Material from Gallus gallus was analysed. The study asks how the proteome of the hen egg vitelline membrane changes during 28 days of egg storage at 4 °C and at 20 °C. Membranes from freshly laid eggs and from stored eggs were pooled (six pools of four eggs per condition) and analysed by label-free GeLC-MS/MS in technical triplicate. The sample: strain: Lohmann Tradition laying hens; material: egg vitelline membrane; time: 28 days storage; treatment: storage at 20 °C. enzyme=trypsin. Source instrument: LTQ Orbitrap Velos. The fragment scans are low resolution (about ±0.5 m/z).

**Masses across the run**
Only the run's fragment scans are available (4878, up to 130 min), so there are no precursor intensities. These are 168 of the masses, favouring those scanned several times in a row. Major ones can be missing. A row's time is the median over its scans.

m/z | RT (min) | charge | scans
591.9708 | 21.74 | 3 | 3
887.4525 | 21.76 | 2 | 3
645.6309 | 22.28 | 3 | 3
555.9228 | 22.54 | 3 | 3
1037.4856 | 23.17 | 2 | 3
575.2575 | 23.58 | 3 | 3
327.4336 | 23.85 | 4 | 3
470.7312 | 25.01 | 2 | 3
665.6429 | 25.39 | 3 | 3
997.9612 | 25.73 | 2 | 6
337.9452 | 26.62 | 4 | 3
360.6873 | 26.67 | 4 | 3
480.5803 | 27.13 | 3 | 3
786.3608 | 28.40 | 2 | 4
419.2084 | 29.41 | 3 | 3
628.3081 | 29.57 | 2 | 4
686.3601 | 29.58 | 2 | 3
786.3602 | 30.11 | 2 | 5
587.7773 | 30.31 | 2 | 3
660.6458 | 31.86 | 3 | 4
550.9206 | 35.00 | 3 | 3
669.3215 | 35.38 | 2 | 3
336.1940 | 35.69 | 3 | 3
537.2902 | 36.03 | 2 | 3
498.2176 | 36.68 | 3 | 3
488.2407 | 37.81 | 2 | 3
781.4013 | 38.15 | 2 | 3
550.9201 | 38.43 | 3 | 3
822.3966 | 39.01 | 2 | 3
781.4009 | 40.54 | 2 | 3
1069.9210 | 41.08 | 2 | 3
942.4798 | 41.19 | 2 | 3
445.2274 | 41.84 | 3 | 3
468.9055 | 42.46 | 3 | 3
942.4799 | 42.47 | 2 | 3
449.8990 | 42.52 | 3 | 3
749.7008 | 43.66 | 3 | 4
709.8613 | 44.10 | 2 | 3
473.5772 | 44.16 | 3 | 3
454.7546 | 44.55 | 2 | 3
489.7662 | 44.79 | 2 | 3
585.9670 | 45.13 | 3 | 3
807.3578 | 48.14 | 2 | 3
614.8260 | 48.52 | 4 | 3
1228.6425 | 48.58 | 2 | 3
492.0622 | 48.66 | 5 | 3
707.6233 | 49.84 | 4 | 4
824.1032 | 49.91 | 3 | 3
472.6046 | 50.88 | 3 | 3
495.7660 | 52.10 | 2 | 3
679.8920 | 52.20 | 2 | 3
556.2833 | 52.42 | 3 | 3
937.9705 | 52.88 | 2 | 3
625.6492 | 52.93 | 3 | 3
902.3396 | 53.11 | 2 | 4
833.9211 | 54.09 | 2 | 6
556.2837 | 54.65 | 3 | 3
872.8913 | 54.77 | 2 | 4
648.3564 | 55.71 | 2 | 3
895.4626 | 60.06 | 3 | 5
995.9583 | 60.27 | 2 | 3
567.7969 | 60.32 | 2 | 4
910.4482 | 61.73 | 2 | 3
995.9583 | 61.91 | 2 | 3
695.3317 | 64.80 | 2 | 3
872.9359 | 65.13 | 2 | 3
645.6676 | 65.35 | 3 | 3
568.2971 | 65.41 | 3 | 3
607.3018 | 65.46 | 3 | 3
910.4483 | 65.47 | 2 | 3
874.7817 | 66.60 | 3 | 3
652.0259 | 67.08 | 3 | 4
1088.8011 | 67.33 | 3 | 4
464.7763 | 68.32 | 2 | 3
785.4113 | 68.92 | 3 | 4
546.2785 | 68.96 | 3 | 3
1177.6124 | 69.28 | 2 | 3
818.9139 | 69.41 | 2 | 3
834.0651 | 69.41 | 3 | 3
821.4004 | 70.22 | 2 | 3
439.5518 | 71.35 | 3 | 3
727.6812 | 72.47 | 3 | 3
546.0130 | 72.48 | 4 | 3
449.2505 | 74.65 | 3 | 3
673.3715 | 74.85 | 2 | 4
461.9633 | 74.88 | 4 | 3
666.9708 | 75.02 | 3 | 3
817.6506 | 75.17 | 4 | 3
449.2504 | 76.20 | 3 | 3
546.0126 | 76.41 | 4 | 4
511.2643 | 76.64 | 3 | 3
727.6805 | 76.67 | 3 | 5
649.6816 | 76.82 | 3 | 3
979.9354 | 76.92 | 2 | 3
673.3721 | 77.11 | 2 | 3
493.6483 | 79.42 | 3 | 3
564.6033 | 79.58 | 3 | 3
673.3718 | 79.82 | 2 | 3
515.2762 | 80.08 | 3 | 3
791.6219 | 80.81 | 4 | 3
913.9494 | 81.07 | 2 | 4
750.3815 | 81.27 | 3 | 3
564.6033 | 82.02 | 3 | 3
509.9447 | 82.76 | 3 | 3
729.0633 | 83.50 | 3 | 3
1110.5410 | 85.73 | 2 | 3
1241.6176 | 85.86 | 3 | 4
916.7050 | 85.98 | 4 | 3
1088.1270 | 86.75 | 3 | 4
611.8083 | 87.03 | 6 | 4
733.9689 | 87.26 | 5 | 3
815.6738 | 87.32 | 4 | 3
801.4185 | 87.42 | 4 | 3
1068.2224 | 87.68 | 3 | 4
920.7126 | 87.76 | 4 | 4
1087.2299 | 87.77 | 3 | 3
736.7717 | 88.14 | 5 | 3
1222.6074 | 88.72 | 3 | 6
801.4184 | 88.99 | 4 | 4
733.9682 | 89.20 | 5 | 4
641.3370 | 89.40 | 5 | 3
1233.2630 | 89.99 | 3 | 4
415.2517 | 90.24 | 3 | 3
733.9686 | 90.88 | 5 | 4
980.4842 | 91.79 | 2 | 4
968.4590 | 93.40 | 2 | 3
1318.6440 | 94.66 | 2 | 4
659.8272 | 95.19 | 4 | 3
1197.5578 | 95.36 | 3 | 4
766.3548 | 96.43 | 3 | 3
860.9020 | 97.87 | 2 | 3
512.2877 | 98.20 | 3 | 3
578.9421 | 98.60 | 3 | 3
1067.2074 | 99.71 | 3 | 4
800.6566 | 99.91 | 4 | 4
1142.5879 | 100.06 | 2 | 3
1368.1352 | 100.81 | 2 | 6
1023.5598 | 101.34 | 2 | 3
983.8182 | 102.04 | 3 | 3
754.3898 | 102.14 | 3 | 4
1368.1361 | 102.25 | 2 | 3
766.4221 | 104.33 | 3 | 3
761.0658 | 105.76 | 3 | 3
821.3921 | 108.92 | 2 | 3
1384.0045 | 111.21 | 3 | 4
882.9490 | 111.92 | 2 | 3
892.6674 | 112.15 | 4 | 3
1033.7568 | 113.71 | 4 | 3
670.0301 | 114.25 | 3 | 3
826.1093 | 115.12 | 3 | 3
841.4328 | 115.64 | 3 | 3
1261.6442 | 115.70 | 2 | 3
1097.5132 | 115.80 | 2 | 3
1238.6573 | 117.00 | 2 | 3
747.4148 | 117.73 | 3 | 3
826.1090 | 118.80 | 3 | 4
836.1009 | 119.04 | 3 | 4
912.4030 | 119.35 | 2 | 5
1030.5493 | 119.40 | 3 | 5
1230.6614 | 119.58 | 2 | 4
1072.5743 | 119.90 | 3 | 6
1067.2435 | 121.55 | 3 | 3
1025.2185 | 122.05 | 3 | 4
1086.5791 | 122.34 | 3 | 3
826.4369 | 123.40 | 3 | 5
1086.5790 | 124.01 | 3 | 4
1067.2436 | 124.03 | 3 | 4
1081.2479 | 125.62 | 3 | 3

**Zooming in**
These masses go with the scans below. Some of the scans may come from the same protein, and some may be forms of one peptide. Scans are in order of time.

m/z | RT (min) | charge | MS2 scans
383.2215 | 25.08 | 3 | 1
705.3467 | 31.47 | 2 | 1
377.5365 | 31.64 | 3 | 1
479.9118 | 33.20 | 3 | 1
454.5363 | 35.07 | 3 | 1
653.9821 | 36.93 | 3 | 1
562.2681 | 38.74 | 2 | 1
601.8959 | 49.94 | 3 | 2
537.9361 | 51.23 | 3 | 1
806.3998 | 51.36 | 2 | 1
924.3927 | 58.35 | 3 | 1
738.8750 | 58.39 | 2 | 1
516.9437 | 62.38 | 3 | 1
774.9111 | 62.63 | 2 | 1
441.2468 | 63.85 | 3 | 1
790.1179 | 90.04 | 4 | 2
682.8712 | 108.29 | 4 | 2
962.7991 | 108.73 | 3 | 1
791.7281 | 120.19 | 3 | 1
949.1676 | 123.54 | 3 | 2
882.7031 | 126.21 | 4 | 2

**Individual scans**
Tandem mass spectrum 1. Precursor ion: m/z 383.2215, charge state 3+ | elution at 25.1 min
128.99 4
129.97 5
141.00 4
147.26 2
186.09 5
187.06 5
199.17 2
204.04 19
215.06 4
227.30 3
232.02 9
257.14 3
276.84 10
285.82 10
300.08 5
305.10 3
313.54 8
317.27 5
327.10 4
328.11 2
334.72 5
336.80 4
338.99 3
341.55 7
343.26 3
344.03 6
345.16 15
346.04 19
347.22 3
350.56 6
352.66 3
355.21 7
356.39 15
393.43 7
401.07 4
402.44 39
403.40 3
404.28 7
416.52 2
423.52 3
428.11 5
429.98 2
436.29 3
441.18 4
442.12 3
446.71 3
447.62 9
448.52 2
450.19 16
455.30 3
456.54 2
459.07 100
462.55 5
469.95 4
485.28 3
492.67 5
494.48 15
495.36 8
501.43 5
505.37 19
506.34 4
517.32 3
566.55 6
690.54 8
Interpretation: C[Carbamidomethyl]AIIK[Carbamidomethyl]TSLGK
Reliability: 90%
Ions assigned: 459.07 is y8++, 402.44 is y7++, 346.04 is y6++, 204.04 is y2+ or a2+, 505.37 is y5+, 450.19 is y8-H2O++ or y8-NH3++, 494.48 is y9++, 345.16 is b3+, 232.02 is b2+, 313.54 is b5-H2O++ or b5-NH3++, 690.54 is y6+, 404.28 is y4+, 506.34 is y5+ isotope, 147.26 is y1+

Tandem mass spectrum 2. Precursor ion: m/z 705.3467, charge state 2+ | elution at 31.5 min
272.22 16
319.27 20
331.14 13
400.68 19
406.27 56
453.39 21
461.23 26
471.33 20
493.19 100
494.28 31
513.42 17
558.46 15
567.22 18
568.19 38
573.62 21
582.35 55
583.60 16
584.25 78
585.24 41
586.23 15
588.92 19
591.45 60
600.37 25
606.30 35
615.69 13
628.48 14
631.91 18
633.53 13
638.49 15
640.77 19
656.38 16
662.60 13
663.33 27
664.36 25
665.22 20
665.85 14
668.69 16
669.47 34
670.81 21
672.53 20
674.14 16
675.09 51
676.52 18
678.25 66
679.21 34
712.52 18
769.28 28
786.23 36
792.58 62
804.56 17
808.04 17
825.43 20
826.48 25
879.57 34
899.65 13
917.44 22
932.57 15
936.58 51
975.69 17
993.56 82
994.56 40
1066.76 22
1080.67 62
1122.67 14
Interpretation: LDTSGGSVSLSSSGR
Reliability: 99%
Ions assigned: 493.19 is y5+, 993.56 is y11+, 1080.67 is y12+, 792.58 is y8+, 591.45 is y13++, 406.27 is y4+, 936.58 is y10+, 994.56 is y11+ isotope, 606.30 is y6+, 879.57 is y9+, 494.28 is y5+ isotope, 600.37 is b7-H2O+, 917.44 is b10+, 319.27 is y3+, 804.56 is b9+, 513.42 is b6-H2O+, 899.65 is b10-H2O+

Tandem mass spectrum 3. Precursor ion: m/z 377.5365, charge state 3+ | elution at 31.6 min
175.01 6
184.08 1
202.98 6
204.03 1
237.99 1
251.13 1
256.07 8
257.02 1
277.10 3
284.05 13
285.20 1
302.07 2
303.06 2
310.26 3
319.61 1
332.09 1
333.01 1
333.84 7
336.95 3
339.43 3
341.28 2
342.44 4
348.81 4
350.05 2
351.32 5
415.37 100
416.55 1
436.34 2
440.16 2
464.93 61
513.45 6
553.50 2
Interpretation: DSVYILH[Carbamidomethyl]AR
Reliability: 60%
Lower-ranked matches: anything else [40%]
Ions assigned: 415.37 is y6++, 464.93 is y7++, 284.05 is b3-H2O+, 333.84 is y5++, 202.98 is b2+, 302.07 is b3+

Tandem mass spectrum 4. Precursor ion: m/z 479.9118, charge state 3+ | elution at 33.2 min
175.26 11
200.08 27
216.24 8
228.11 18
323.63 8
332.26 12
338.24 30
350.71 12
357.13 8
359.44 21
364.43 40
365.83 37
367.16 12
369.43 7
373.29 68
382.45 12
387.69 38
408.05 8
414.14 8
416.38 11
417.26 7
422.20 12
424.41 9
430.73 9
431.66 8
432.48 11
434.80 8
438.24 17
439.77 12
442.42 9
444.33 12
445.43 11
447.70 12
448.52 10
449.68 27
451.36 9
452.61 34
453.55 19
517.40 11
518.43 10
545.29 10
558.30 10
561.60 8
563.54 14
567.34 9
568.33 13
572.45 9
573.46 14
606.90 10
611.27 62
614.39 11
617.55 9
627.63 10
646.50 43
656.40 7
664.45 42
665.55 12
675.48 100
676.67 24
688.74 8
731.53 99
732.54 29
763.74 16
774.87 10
Interpretation: KGTEFTVN[Deamidated]DLQGK
Reliability: 95%
Ions assigned: 675.48 is y6+, 646.50 is b12++, 664.45 is b6+, 387.69 is y7++, 338.24 is y6++, 676.67 is y6+ isotope, 563.54 is b5+, 382.45 is b7++, 332.26 is y3+, 665.55 is b6+ isotope, 416.38 is b4+

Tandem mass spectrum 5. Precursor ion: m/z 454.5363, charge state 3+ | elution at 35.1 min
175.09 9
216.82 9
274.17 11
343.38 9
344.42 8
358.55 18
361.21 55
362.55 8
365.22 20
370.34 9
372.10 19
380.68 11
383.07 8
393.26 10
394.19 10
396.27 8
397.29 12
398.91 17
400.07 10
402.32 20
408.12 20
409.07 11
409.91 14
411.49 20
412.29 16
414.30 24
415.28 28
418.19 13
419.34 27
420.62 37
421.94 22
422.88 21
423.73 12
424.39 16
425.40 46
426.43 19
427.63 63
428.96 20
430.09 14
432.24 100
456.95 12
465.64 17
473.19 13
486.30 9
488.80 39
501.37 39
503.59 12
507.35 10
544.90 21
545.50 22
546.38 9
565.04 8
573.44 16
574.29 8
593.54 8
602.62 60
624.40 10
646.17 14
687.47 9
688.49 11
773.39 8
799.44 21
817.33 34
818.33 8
Interpretation: LTDC[Carbamidomethyl]SDTIASVR + an aluminium ion in place of three protons (+23.958 Da) (site open)
Reliability: 90%
Ions assigned: 432.24 is y4+, 361.21 is y3+, 501.37 is b9++, 817.33 is b7+, 544.90 is b10++, 358.55 is b6++, 465.64 is b8++, 274.17 is y2+, 393.26 is y7++, 175.09 is y1+, 818.33 is b7+ isotope, 565.04 is y10-H2O++

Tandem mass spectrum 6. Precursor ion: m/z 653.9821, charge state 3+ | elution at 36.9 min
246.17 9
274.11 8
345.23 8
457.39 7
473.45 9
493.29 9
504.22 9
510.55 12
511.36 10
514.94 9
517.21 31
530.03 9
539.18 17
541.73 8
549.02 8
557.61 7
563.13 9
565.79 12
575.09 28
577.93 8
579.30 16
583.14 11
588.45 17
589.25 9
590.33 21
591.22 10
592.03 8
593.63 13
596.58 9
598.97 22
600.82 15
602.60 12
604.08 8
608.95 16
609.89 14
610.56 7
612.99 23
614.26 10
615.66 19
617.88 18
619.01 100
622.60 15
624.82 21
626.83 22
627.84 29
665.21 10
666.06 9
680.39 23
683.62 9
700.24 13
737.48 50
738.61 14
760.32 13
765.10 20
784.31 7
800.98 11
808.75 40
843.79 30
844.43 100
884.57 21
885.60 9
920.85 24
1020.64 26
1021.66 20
Interpretation: C[Propionamide]VASSHEKYFGYTGALR
Reliability: 75%
Lower-ranked matches: anything else [25%]
Ions assigned: 737.48 is y7+, 808.75 is y14++, 517.21 is y5+, 680.39 is y6+, 765.10 is y13++, 588.45 is y10++, 738.61 is y7+ isotope, 246.17 is a2+, 345.23 is b3+, 274.11 is b2+, 457.39 is b8++

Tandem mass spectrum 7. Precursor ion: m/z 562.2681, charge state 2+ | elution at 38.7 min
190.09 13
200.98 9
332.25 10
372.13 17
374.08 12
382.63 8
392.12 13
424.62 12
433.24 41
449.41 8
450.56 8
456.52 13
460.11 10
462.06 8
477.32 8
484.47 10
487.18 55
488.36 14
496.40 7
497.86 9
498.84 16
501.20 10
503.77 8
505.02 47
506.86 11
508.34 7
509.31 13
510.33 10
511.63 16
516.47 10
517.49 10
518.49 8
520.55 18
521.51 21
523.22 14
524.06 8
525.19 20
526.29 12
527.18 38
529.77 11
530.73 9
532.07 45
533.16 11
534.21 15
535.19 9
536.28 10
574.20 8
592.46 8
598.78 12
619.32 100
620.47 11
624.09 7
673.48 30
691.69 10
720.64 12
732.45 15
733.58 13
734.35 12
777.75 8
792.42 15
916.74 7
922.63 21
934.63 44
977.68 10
Interpretation: [Acetyl]-M[Oxidation]DSISVTNAK
Reliability: 99%
Ions assigned: 619.32 is y6+, 487.18 is b4-H2O+, 505.02 is b4+, 934.63 is y9+, 433.24 is y4+, 732.45 is y7+, 792.42 is b7+, 488.36 is b4-H2O+ isotope, 190.09 is b1+, 392.12 is b3+, 374.08 is b3-H2O+, 620.47 is y6+ isotope, 332.25 is y3+, 574.20 is b5-H2O+, 477.32 is a4+

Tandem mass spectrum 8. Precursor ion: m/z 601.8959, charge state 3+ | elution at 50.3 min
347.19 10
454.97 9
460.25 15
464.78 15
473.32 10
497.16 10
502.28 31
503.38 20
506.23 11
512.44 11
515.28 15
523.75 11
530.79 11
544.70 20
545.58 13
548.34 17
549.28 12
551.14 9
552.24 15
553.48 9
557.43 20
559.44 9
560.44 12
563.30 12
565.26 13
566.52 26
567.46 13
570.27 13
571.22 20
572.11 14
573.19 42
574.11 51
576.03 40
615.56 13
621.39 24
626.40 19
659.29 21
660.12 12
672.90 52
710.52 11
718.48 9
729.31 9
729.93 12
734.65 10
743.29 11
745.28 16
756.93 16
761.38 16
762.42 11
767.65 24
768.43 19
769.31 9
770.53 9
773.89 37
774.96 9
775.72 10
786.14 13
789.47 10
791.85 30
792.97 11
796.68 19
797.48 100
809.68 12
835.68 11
Interpretation: DAC[Carbamidomethyl]LQAGC[Carbamidomethyl]C[Carbamidomethyl]FDDTDR
Reliability: 99%
Ions assigned: 672.90 is y11++, 573.19 is y9++, 621.39 is y5+, 659.29 is b6+, 464.78 is y7++, 460.25 is b4+, 660.12 is b6+ isotope, 809.68 is y13++, 506.23 is y4+, 347.19 is b3+

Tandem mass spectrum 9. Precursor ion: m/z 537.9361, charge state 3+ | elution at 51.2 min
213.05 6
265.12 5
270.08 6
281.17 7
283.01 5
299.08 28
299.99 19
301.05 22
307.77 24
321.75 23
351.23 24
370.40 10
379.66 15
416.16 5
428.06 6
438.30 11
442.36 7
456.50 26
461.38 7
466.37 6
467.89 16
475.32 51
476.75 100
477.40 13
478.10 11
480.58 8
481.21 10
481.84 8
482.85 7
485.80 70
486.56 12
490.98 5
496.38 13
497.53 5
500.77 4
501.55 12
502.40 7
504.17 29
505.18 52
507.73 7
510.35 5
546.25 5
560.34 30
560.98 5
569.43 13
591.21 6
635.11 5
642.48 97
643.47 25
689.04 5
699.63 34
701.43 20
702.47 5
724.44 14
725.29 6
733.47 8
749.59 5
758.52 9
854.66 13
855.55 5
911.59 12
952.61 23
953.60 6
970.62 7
Interpretation: VRLC[Carbamidomethyl]LPDGPEPC[Carbamidomethyl]AK
Reliability: 99%
Ions assigned: 642.48 is b5+, 485.80 is y9++, 505.18 is b9++ or y13+++, 475.32 is y4+, 560.34 is b10-H2O++, 456.50 is b8++, 643.47 is b5+ isotope, 351.23 is y6++ or b3-H2O+, 321.75 is b5++, 701.43 is y6+, 379.66 is y7++, 724.44 is b13-H2O++, 569.43 is b10++, 854.66 is b7+, 911.59 is b8+, 370.40 is b6++, 758.52 is y7+, 733.47 is b13++, 970.62 is y9+, 855.55 is b7+ isotope, 702.47 is y6+ isotope

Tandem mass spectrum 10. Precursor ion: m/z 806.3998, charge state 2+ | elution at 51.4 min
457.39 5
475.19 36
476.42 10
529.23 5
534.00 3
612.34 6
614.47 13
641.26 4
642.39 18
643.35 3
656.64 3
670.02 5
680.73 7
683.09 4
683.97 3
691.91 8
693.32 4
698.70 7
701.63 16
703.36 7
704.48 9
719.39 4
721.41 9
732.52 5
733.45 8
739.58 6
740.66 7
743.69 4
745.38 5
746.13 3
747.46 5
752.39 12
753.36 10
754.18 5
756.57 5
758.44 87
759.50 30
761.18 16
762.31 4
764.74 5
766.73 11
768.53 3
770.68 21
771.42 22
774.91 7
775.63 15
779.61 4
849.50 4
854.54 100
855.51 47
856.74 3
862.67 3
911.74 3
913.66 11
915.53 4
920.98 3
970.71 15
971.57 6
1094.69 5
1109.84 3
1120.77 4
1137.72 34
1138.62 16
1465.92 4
Same neutral mass as scan 9, in a different charge state and at about the same time. Shared peaks include that scan's b5+, b7+, b8+, b13++, y4+, y6+, y7+ and y9+.
Interpretation: VRLC[Carbamidomethyl]LPDGPEPC[Carbamidomethyl]AK
Reliability: 99%
Ions assigned: 854.54 is b7+, 758.44 is y7+, 855.51 is b7+ isotope, 475.19 is y4+, 1137.72 is b10+, 759.50 is y7+ isotope, 642.39 is b5+, 1138.62 is b10+ isotope, 701.63 is y6+, 970.71 is y9+, 614.47 is a5+, 721.41 is b6-H2O+, 733.45 is b13++, 739.58 is b6+, 971.57 is y9+ isotope, 529.23 is b4+, 457.39 is y4-H2O+, 1465.92 is b13+, 643.35 is b5+ isotope, 911.74 is b8+

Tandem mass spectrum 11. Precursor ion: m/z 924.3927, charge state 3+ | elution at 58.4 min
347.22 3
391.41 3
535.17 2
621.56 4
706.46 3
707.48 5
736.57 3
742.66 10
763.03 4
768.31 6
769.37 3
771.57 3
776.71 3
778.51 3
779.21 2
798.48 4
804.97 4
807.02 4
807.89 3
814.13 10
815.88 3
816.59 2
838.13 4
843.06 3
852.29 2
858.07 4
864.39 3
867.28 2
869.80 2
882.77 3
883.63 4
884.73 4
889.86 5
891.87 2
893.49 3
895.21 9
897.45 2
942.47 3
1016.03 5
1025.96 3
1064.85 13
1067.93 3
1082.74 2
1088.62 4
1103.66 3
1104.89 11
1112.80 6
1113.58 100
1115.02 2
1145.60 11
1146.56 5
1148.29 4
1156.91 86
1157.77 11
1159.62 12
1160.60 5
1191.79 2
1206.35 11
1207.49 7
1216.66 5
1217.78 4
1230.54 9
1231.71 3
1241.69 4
Interpretation: unidentified

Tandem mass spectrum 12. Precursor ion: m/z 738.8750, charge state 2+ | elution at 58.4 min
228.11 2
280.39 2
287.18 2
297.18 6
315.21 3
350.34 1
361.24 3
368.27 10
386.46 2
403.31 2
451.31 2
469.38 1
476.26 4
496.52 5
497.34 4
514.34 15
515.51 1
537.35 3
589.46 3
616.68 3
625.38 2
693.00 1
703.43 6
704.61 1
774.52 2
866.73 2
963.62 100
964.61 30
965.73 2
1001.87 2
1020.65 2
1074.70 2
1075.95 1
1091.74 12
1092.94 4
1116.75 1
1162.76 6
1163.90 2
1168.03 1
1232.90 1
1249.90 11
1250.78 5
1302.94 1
Interpretation: [Carbamidomethyl]-GLSAQPYNLDSVR
Reliability: 65%
Lower-ranked matches: anything else [35%]
Ions assigned: 963.62 is y8+, 964.61 is y8+ isotope, 514.34 is b5+, 1091.74 is y9+, 1249.90 is y11+, 368.27 is b4-H2O+, 1162.76 is y10+, 297.18 is b3-H2O+, 703.43 is y6+, 1250.78 is y11+ isotope, 496.52 is b5-H2O+, 1092.94 is y9+ isotope, 476.26 is y4+, 361.24 is y3+, 315.21 is b3+, 589.46 is y5+, 537.35 is y9-H2O++, 625.38 is y11++, 1074.70 is y9-NH3+, 386.46 is b4+, 1001.87 is b9+, 228.11 is b2+, 774.52 is b7+, 866.73 is y7+, 1163.90 is y10+ isotope, 515.51 is b5+ isotope, 1116.75 is b10+, 704.61 is y6+ isotope

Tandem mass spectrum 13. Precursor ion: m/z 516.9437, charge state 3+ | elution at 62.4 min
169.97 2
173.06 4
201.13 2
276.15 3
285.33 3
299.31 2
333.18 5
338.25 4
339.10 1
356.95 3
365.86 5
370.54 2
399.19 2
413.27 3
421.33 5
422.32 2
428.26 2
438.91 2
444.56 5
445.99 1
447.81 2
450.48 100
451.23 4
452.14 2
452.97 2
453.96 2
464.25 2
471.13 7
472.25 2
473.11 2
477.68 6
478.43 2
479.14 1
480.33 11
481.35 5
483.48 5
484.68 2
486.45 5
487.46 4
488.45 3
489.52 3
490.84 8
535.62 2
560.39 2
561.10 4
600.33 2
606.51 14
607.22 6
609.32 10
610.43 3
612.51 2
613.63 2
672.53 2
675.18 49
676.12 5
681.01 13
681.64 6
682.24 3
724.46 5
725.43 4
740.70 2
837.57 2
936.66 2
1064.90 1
Interpretation: TVHFKVLDEFGTR
Reliability: 99%
Ions assigned: 450.48 is y11+++, 675.18 is y11++, 606.51 is y10++, 480.33 is y4+, 609.32 is y5+, 333.18 is y3+, 481.35 is y4+ isotope, 338.25 is b3+, 276.15 is y2+, 610.43 is y5+ isotope, 413.27 is b7++, 356.95 is b6++, 936.66 is y8+

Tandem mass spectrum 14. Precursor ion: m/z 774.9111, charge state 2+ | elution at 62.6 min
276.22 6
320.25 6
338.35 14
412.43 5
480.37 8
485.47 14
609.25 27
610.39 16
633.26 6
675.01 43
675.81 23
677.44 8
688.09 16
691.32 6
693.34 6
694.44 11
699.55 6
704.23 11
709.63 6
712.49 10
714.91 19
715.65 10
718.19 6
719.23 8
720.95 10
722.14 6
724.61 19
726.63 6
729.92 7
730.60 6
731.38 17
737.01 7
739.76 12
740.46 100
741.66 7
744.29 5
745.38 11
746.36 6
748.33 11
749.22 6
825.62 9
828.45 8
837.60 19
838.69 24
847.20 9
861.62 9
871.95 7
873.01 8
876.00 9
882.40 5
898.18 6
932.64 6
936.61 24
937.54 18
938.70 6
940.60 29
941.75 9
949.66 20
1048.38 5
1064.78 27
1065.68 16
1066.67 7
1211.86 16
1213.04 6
Same neutral mass as scan 13, at another charge and at about the same time. The peaks in common include scan 13's b3+, y2+, y4+, y8+ and y11++.
Interpretation: TVHFKVLDEFGTR
Reliability: 99%
Ions assigned: 675.01 is y11++, 940.60 is b8+, 1064.78 is y9+, 936.61 is y8+, 724.61 is y6+ or y12++, 837.60 is y7+, 937.54 is y8+ isotope, 1211.86 is y10+, 1065.68 is y9+ isotope, 688.09 is b12++, 485.47 is b4+, 338.35 is b3+, 712.49 is b6+, 715.65 is y12-H2O++, 825.62 is b7+, 941.75 is b8+ isotope, 480.37 is y4+, 320.25 is b3-H2O+, 276.22 is y2+, 1213.04 is y10+ isotope

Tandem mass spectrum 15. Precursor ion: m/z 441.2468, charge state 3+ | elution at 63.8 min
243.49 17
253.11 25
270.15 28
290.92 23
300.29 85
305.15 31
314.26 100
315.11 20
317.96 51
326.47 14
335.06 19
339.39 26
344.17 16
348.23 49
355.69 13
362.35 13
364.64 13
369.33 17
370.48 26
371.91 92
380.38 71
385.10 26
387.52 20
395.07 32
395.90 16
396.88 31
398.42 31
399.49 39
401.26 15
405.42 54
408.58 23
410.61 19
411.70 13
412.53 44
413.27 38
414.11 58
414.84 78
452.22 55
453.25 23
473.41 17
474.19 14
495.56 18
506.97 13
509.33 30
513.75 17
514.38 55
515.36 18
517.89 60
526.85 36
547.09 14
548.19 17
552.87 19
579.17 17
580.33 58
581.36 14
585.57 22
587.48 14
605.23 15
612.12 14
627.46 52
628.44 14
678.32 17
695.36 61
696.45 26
Interpretation: IRPFLDQFSAK
Reliability: 99%
Ions assigned: 314.26 is b5++, 371.91 is b6++, 695.36 is y6+, 580.33 is y5+, 452.22 is y4+, 514.38 is b4+, 627.46 is b5+, 348.23 is y6++, 526.85 is y9++, 305.15 is y3+, 509.33 is b8++, 270.15 is b2+, 696.45 is y6+ isotope, 453.25 is y4+ isotope, 290.92 is y5++, 552.87 is b9++, 515.36 is b4+ isotope, 628.44 is b5+ isotope, 581.36 is y5+ isotope

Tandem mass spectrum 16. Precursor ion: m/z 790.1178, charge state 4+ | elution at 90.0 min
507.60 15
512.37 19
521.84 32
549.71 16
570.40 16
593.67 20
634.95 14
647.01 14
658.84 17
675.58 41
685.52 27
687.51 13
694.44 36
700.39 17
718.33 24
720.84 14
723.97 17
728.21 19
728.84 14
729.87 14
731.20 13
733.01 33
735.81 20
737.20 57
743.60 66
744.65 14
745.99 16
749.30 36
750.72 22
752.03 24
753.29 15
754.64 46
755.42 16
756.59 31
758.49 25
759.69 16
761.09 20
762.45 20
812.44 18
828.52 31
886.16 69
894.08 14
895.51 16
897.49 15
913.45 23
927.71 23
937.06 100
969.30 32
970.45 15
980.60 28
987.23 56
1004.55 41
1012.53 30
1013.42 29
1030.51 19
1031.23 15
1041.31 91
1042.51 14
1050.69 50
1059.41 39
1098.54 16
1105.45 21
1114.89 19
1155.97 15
Interpretation: VLHFDSITGAGSTTDSQC[Carbamidomethyl]GSSEYVHNLFK
Reliability: 90%
Ions assigned: 886.16 is y15++, 987.23 is y17++, 1004.55 is b28+++, 1059.41 is y19++, 694.44 is b14++, 749.30 is y21+++, 828.52 is y14++, 752.03 is b15++, 913.45 is b8+, 1030.51 is y18++, 812.44 is b7+, 895.51 is b8-H2O+, 1098.54 is b11+

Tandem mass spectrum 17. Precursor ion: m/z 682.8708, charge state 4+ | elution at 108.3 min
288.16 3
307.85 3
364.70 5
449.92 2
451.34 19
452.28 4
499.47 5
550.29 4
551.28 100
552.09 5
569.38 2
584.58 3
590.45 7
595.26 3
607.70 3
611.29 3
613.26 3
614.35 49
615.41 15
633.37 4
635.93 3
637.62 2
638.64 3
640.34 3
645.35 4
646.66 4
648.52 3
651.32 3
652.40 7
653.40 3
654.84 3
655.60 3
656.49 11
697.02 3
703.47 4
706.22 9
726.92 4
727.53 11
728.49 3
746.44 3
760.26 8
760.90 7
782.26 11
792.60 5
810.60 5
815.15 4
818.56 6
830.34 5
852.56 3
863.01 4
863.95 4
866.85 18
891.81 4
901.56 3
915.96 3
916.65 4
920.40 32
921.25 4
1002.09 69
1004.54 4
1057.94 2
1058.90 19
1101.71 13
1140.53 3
Interpretation: IKLPYPWVGTGHLVYGGYLYYIR
Reliability: 99%
Ions assigned: 614.35 is y4+, 920.40 is b17++, 451.34 is y3+, 866.85 is y15++ or y22-H2O+++, 727.53 is y5+, 706.22 is b19+++, 863.01 is b15++, 1004.54 is y8+, 728.49 is y5+ isotope, 288.16 is y2+

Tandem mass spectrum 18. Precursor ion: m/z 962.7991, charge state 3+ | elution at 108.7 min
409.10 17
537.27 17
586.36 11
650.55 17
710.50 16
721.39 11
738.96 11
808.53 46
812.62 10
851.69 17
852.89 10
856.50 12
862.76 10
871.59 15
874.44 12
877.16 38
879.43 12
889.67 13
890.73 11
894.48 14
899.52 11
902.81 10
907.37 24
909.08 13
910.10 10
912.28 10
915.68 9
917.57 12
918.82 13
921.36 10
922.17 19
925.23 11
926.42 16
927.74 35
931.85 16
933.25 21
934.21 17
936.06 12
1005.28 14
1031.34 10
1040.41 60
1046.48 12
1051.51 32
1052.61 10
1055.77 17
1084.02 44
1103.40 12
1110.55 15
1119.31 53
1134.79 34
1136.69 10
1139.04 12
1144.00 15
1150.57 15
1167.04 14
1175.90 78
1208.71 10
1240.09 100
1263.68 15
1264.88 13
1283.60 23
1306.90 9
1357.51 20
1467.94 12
Interpretation: RVPSLM[Oxidation]DSQLYLGFEYYSAIQSM[Oxidation]R
Reliability: 99%
Ions assigned: 1240.09 is b21++, 1175.90 is b20++, 1040.41 is b17++, 1119.31 is b19++, 808.53 is y7+, 877.16 is b15++, 1134.79 is y9+, 1283.60 is b22++, 409.10 is y3+, 537.27 is y4+, 650.55 is y5+, 710.50 is b12++, 1263.68 is y10+, 1264.88 is y10+ isotope, 1467.94 is y12+, 738.96 is b13++, 721.39 is y6+, 1031.34 is b17-H2O++, 812.62 is b14++, 1306.90 is b11+

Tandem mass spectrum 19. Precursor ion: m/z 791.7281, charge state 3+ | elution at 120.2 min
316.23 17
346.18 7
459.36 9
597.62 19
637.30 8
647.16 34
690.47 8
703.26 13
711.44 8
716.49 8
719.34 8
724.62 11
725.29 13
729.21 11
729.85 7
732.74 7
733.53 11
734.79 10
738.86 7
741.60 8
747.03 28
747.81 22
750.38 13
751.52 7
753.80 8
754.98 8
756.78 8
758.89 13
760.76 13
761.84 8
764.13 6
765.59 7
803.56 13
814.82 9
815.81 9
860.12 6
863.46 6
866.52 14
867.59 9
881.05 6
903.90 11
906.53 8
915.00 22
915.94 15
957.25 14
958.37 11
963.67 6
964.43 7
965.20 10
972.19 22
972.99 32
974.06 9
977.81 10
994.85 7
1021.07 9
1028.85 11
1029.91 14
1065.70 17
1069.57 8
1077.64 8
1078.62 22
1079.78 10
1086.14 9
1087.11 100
Interpretation: SLDLDSIIAEVKAQYEDIAQK + an aluminium ion in place of three protons (+23.958 Da) (site open)
Reliability: 90%
Ions assigned: 1087.11 is y19++, 647.16 is y11++, 972.99 is y17++, 747.03 is y13++, 597.62 is y10++, 1065.70 is y9+, 316.23 is b3+, 866.52 is y7+, 1029.91 is y18++, 725.29 is y19+++, 750.38 is b7-H2O+, 803.56 is y14++, 903.90 is y16++, 867.59 is y7+ isotope, 459.36 is y4+, 711.44 is y12++, 690.47 is b13++, 637.30 is b6-H2O+, 751.52 is b7-H2O+ isotope, 346.18 is y3+, 860.12 is y15++, 863.46 is b8-H2O+

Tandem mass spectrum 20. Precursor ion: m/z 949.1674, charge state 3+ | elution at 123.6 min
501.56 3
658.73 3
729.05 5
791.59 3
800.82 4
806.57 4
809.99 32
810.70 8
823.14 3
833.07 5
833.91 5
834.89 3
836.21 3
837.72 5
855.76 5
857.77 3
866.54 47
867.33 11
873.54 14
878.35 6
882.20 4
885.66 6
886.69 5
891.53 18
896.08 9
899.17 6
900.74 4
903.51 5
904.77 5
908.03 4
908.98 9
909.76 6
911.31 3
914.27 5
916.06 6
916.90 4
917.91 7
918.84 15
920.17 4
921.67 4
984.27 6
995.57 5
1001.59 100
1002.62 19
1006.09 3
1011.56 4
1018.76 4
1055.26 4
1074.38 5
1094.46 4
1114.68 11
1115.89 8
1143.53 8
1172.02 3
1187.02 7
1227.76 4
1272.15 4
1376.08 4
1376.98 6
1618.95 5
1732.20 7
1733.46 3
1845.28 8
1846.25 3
Interpretation: ILELPYASGDLSM[Oxidation]LVLLPDEVSGLER
Reliability: 90%
Ions assigned: 1001.59 is y9+, 866.54 is b16++, 809.99 is b15++, 1002.62 is y9+ isotope, 1114.68 is y10+, 1143.53 is b21++, 1845.28 is b17+, 1187.02 is b22++, 1732.20 is b16+, 1618.95 is b15+, 837.72 is y15++, 904.77 is y8+, 1227.76 is y11+, 501.56 is y9++, 1846.25 is b17+ isotope

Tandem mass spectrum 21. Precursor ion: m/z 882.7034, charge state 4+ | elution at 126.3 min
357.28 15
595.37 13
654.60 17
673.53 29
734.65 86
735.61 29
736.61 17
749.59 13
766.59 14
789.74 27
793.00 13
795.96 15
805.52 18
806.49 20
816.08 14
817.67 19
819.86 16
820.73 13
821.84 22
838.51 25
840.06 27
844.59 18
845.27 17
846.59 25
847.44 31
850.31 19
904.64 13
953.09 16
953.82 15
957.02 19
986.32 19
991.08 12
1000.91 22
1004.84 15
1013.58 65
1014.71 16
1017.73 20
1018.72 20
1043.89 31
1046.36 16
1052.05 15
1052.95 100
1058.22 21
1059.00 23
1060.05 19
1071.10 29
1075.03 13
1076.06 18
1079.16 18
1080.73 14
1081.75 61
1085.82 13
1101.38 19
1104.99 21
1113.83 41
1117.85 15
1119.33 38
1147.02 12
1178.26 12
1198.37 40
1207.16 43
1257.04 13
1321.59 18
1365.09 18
Interpretation: no confident match

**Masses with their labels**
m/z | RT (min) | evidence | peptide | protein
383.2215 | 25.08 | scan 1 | C[Carbamidomethyl]AIIK[Carbamidomethyl]TSLGK | HEP21
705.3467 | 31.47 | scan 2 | LDTSGGSVSLSSSGR | APOB
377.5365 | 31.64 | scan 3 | DSVYILH[Carbamidomethyl]AR (uncertain) | ZP1, if the peptide is right
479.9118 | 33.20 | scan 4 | KGTEFTVN[Deamidated]DLQGK | Ovotransferrin (P02789)
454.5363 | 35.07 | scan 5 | LTDC[Carbamidomethyl]SDTIASVR, carrying an aluminium ion in place of three protons (+23.958 Da) at an undetermined site | OLFML3
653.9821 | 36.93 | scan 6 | C[Propionamide]VASSHEKYFGYTGALR (uncertain) | Ovotransferrin (P02789), if the peptide is right
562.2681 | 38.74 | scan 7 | [Acetyl]-M[Oxidation]DSISVTNAK | SERPINB14B
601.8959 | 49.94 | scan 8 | DAC[Carbamidomethyl]LQAGC[Carbamidomethyl]C[Carbamidomethyl]FDDTDR | ZP1
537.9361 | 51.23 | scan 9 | VRLC[Carbamidomethyl]LPDGPEPC[Carbamidomethyl]AK | UMOD
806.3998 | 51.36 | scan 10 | VRLC[Carbamidomethyl]LPDGPEPC[Carbamidomethyl]AK | UMOD
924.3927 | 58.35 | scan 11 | unlabelled | -
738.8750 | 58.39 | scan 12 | [Carbamidomethyl]-GLSAQPYNLDSVR (uncertain) | ZP1, if the peptide is right
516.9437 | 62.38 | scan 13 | TVHFKVLDEFGTR | ZP1
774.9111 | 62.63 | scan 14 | TVHFKVLDEFGTR | ZP1
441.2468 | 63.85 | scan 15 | IRPFLDQFSAK | APOA1
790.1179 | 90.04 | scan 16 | VLHFDSITGAGSTTDSQC[Carbamidomethyl]GSSEYVHNLFK | SERPINB14B
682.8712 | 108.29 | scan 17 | IKLPYPWVGTGHLVYGGYLYYIR | OLFML3
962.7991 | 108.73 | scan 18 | RVPSLM[Oxidation]DSQLYLGFEYYSAIQSM[Oxidation]R | Ovotransferrin (P02789)
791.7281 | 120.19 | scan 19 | SLDLDSIIAEVKAQYEDIAQK + an aluminium ion in place of three protons (+23.958 Da) (site open) | KRT1 of Homo sapiens (or a close relative), a contaminant
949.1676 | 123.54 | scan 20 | ILELPYASGDLSM[Oxidation]LVLLPDEVSGLER | SERPINB14B
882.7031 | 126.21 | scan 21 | unlabelled | -

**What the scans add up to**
- Scans 4 and 18: 2 peptides of Ovotransferrin (P02789). These scans cover residues 119-131 and 328-351 of its 705 residues. Scan 6 may belong here too.
- Scans 5 and 17: 2 peptides of Olfactomedin-like protein 3 (OLFML3, Q25C36). These scans cover residues 130-141 and 199-221 of its 392 residues.
- Scans 7, 16 and 20: 3 peptides of Ovalbumin-related protein Y (SERPINB14B, P01014). These scans cover residues 1-10, 57-85 and 230-255 of its 388 residues.
- Scans 8, 13 and 14: 2 peptides of Zona pellucida glycoprotein 1 (ZP1, A0A8V0Z7G6). These scans cover residues 91-103 and 664-678 of its 1100 residues. Scans 3 and 12 may belong here too.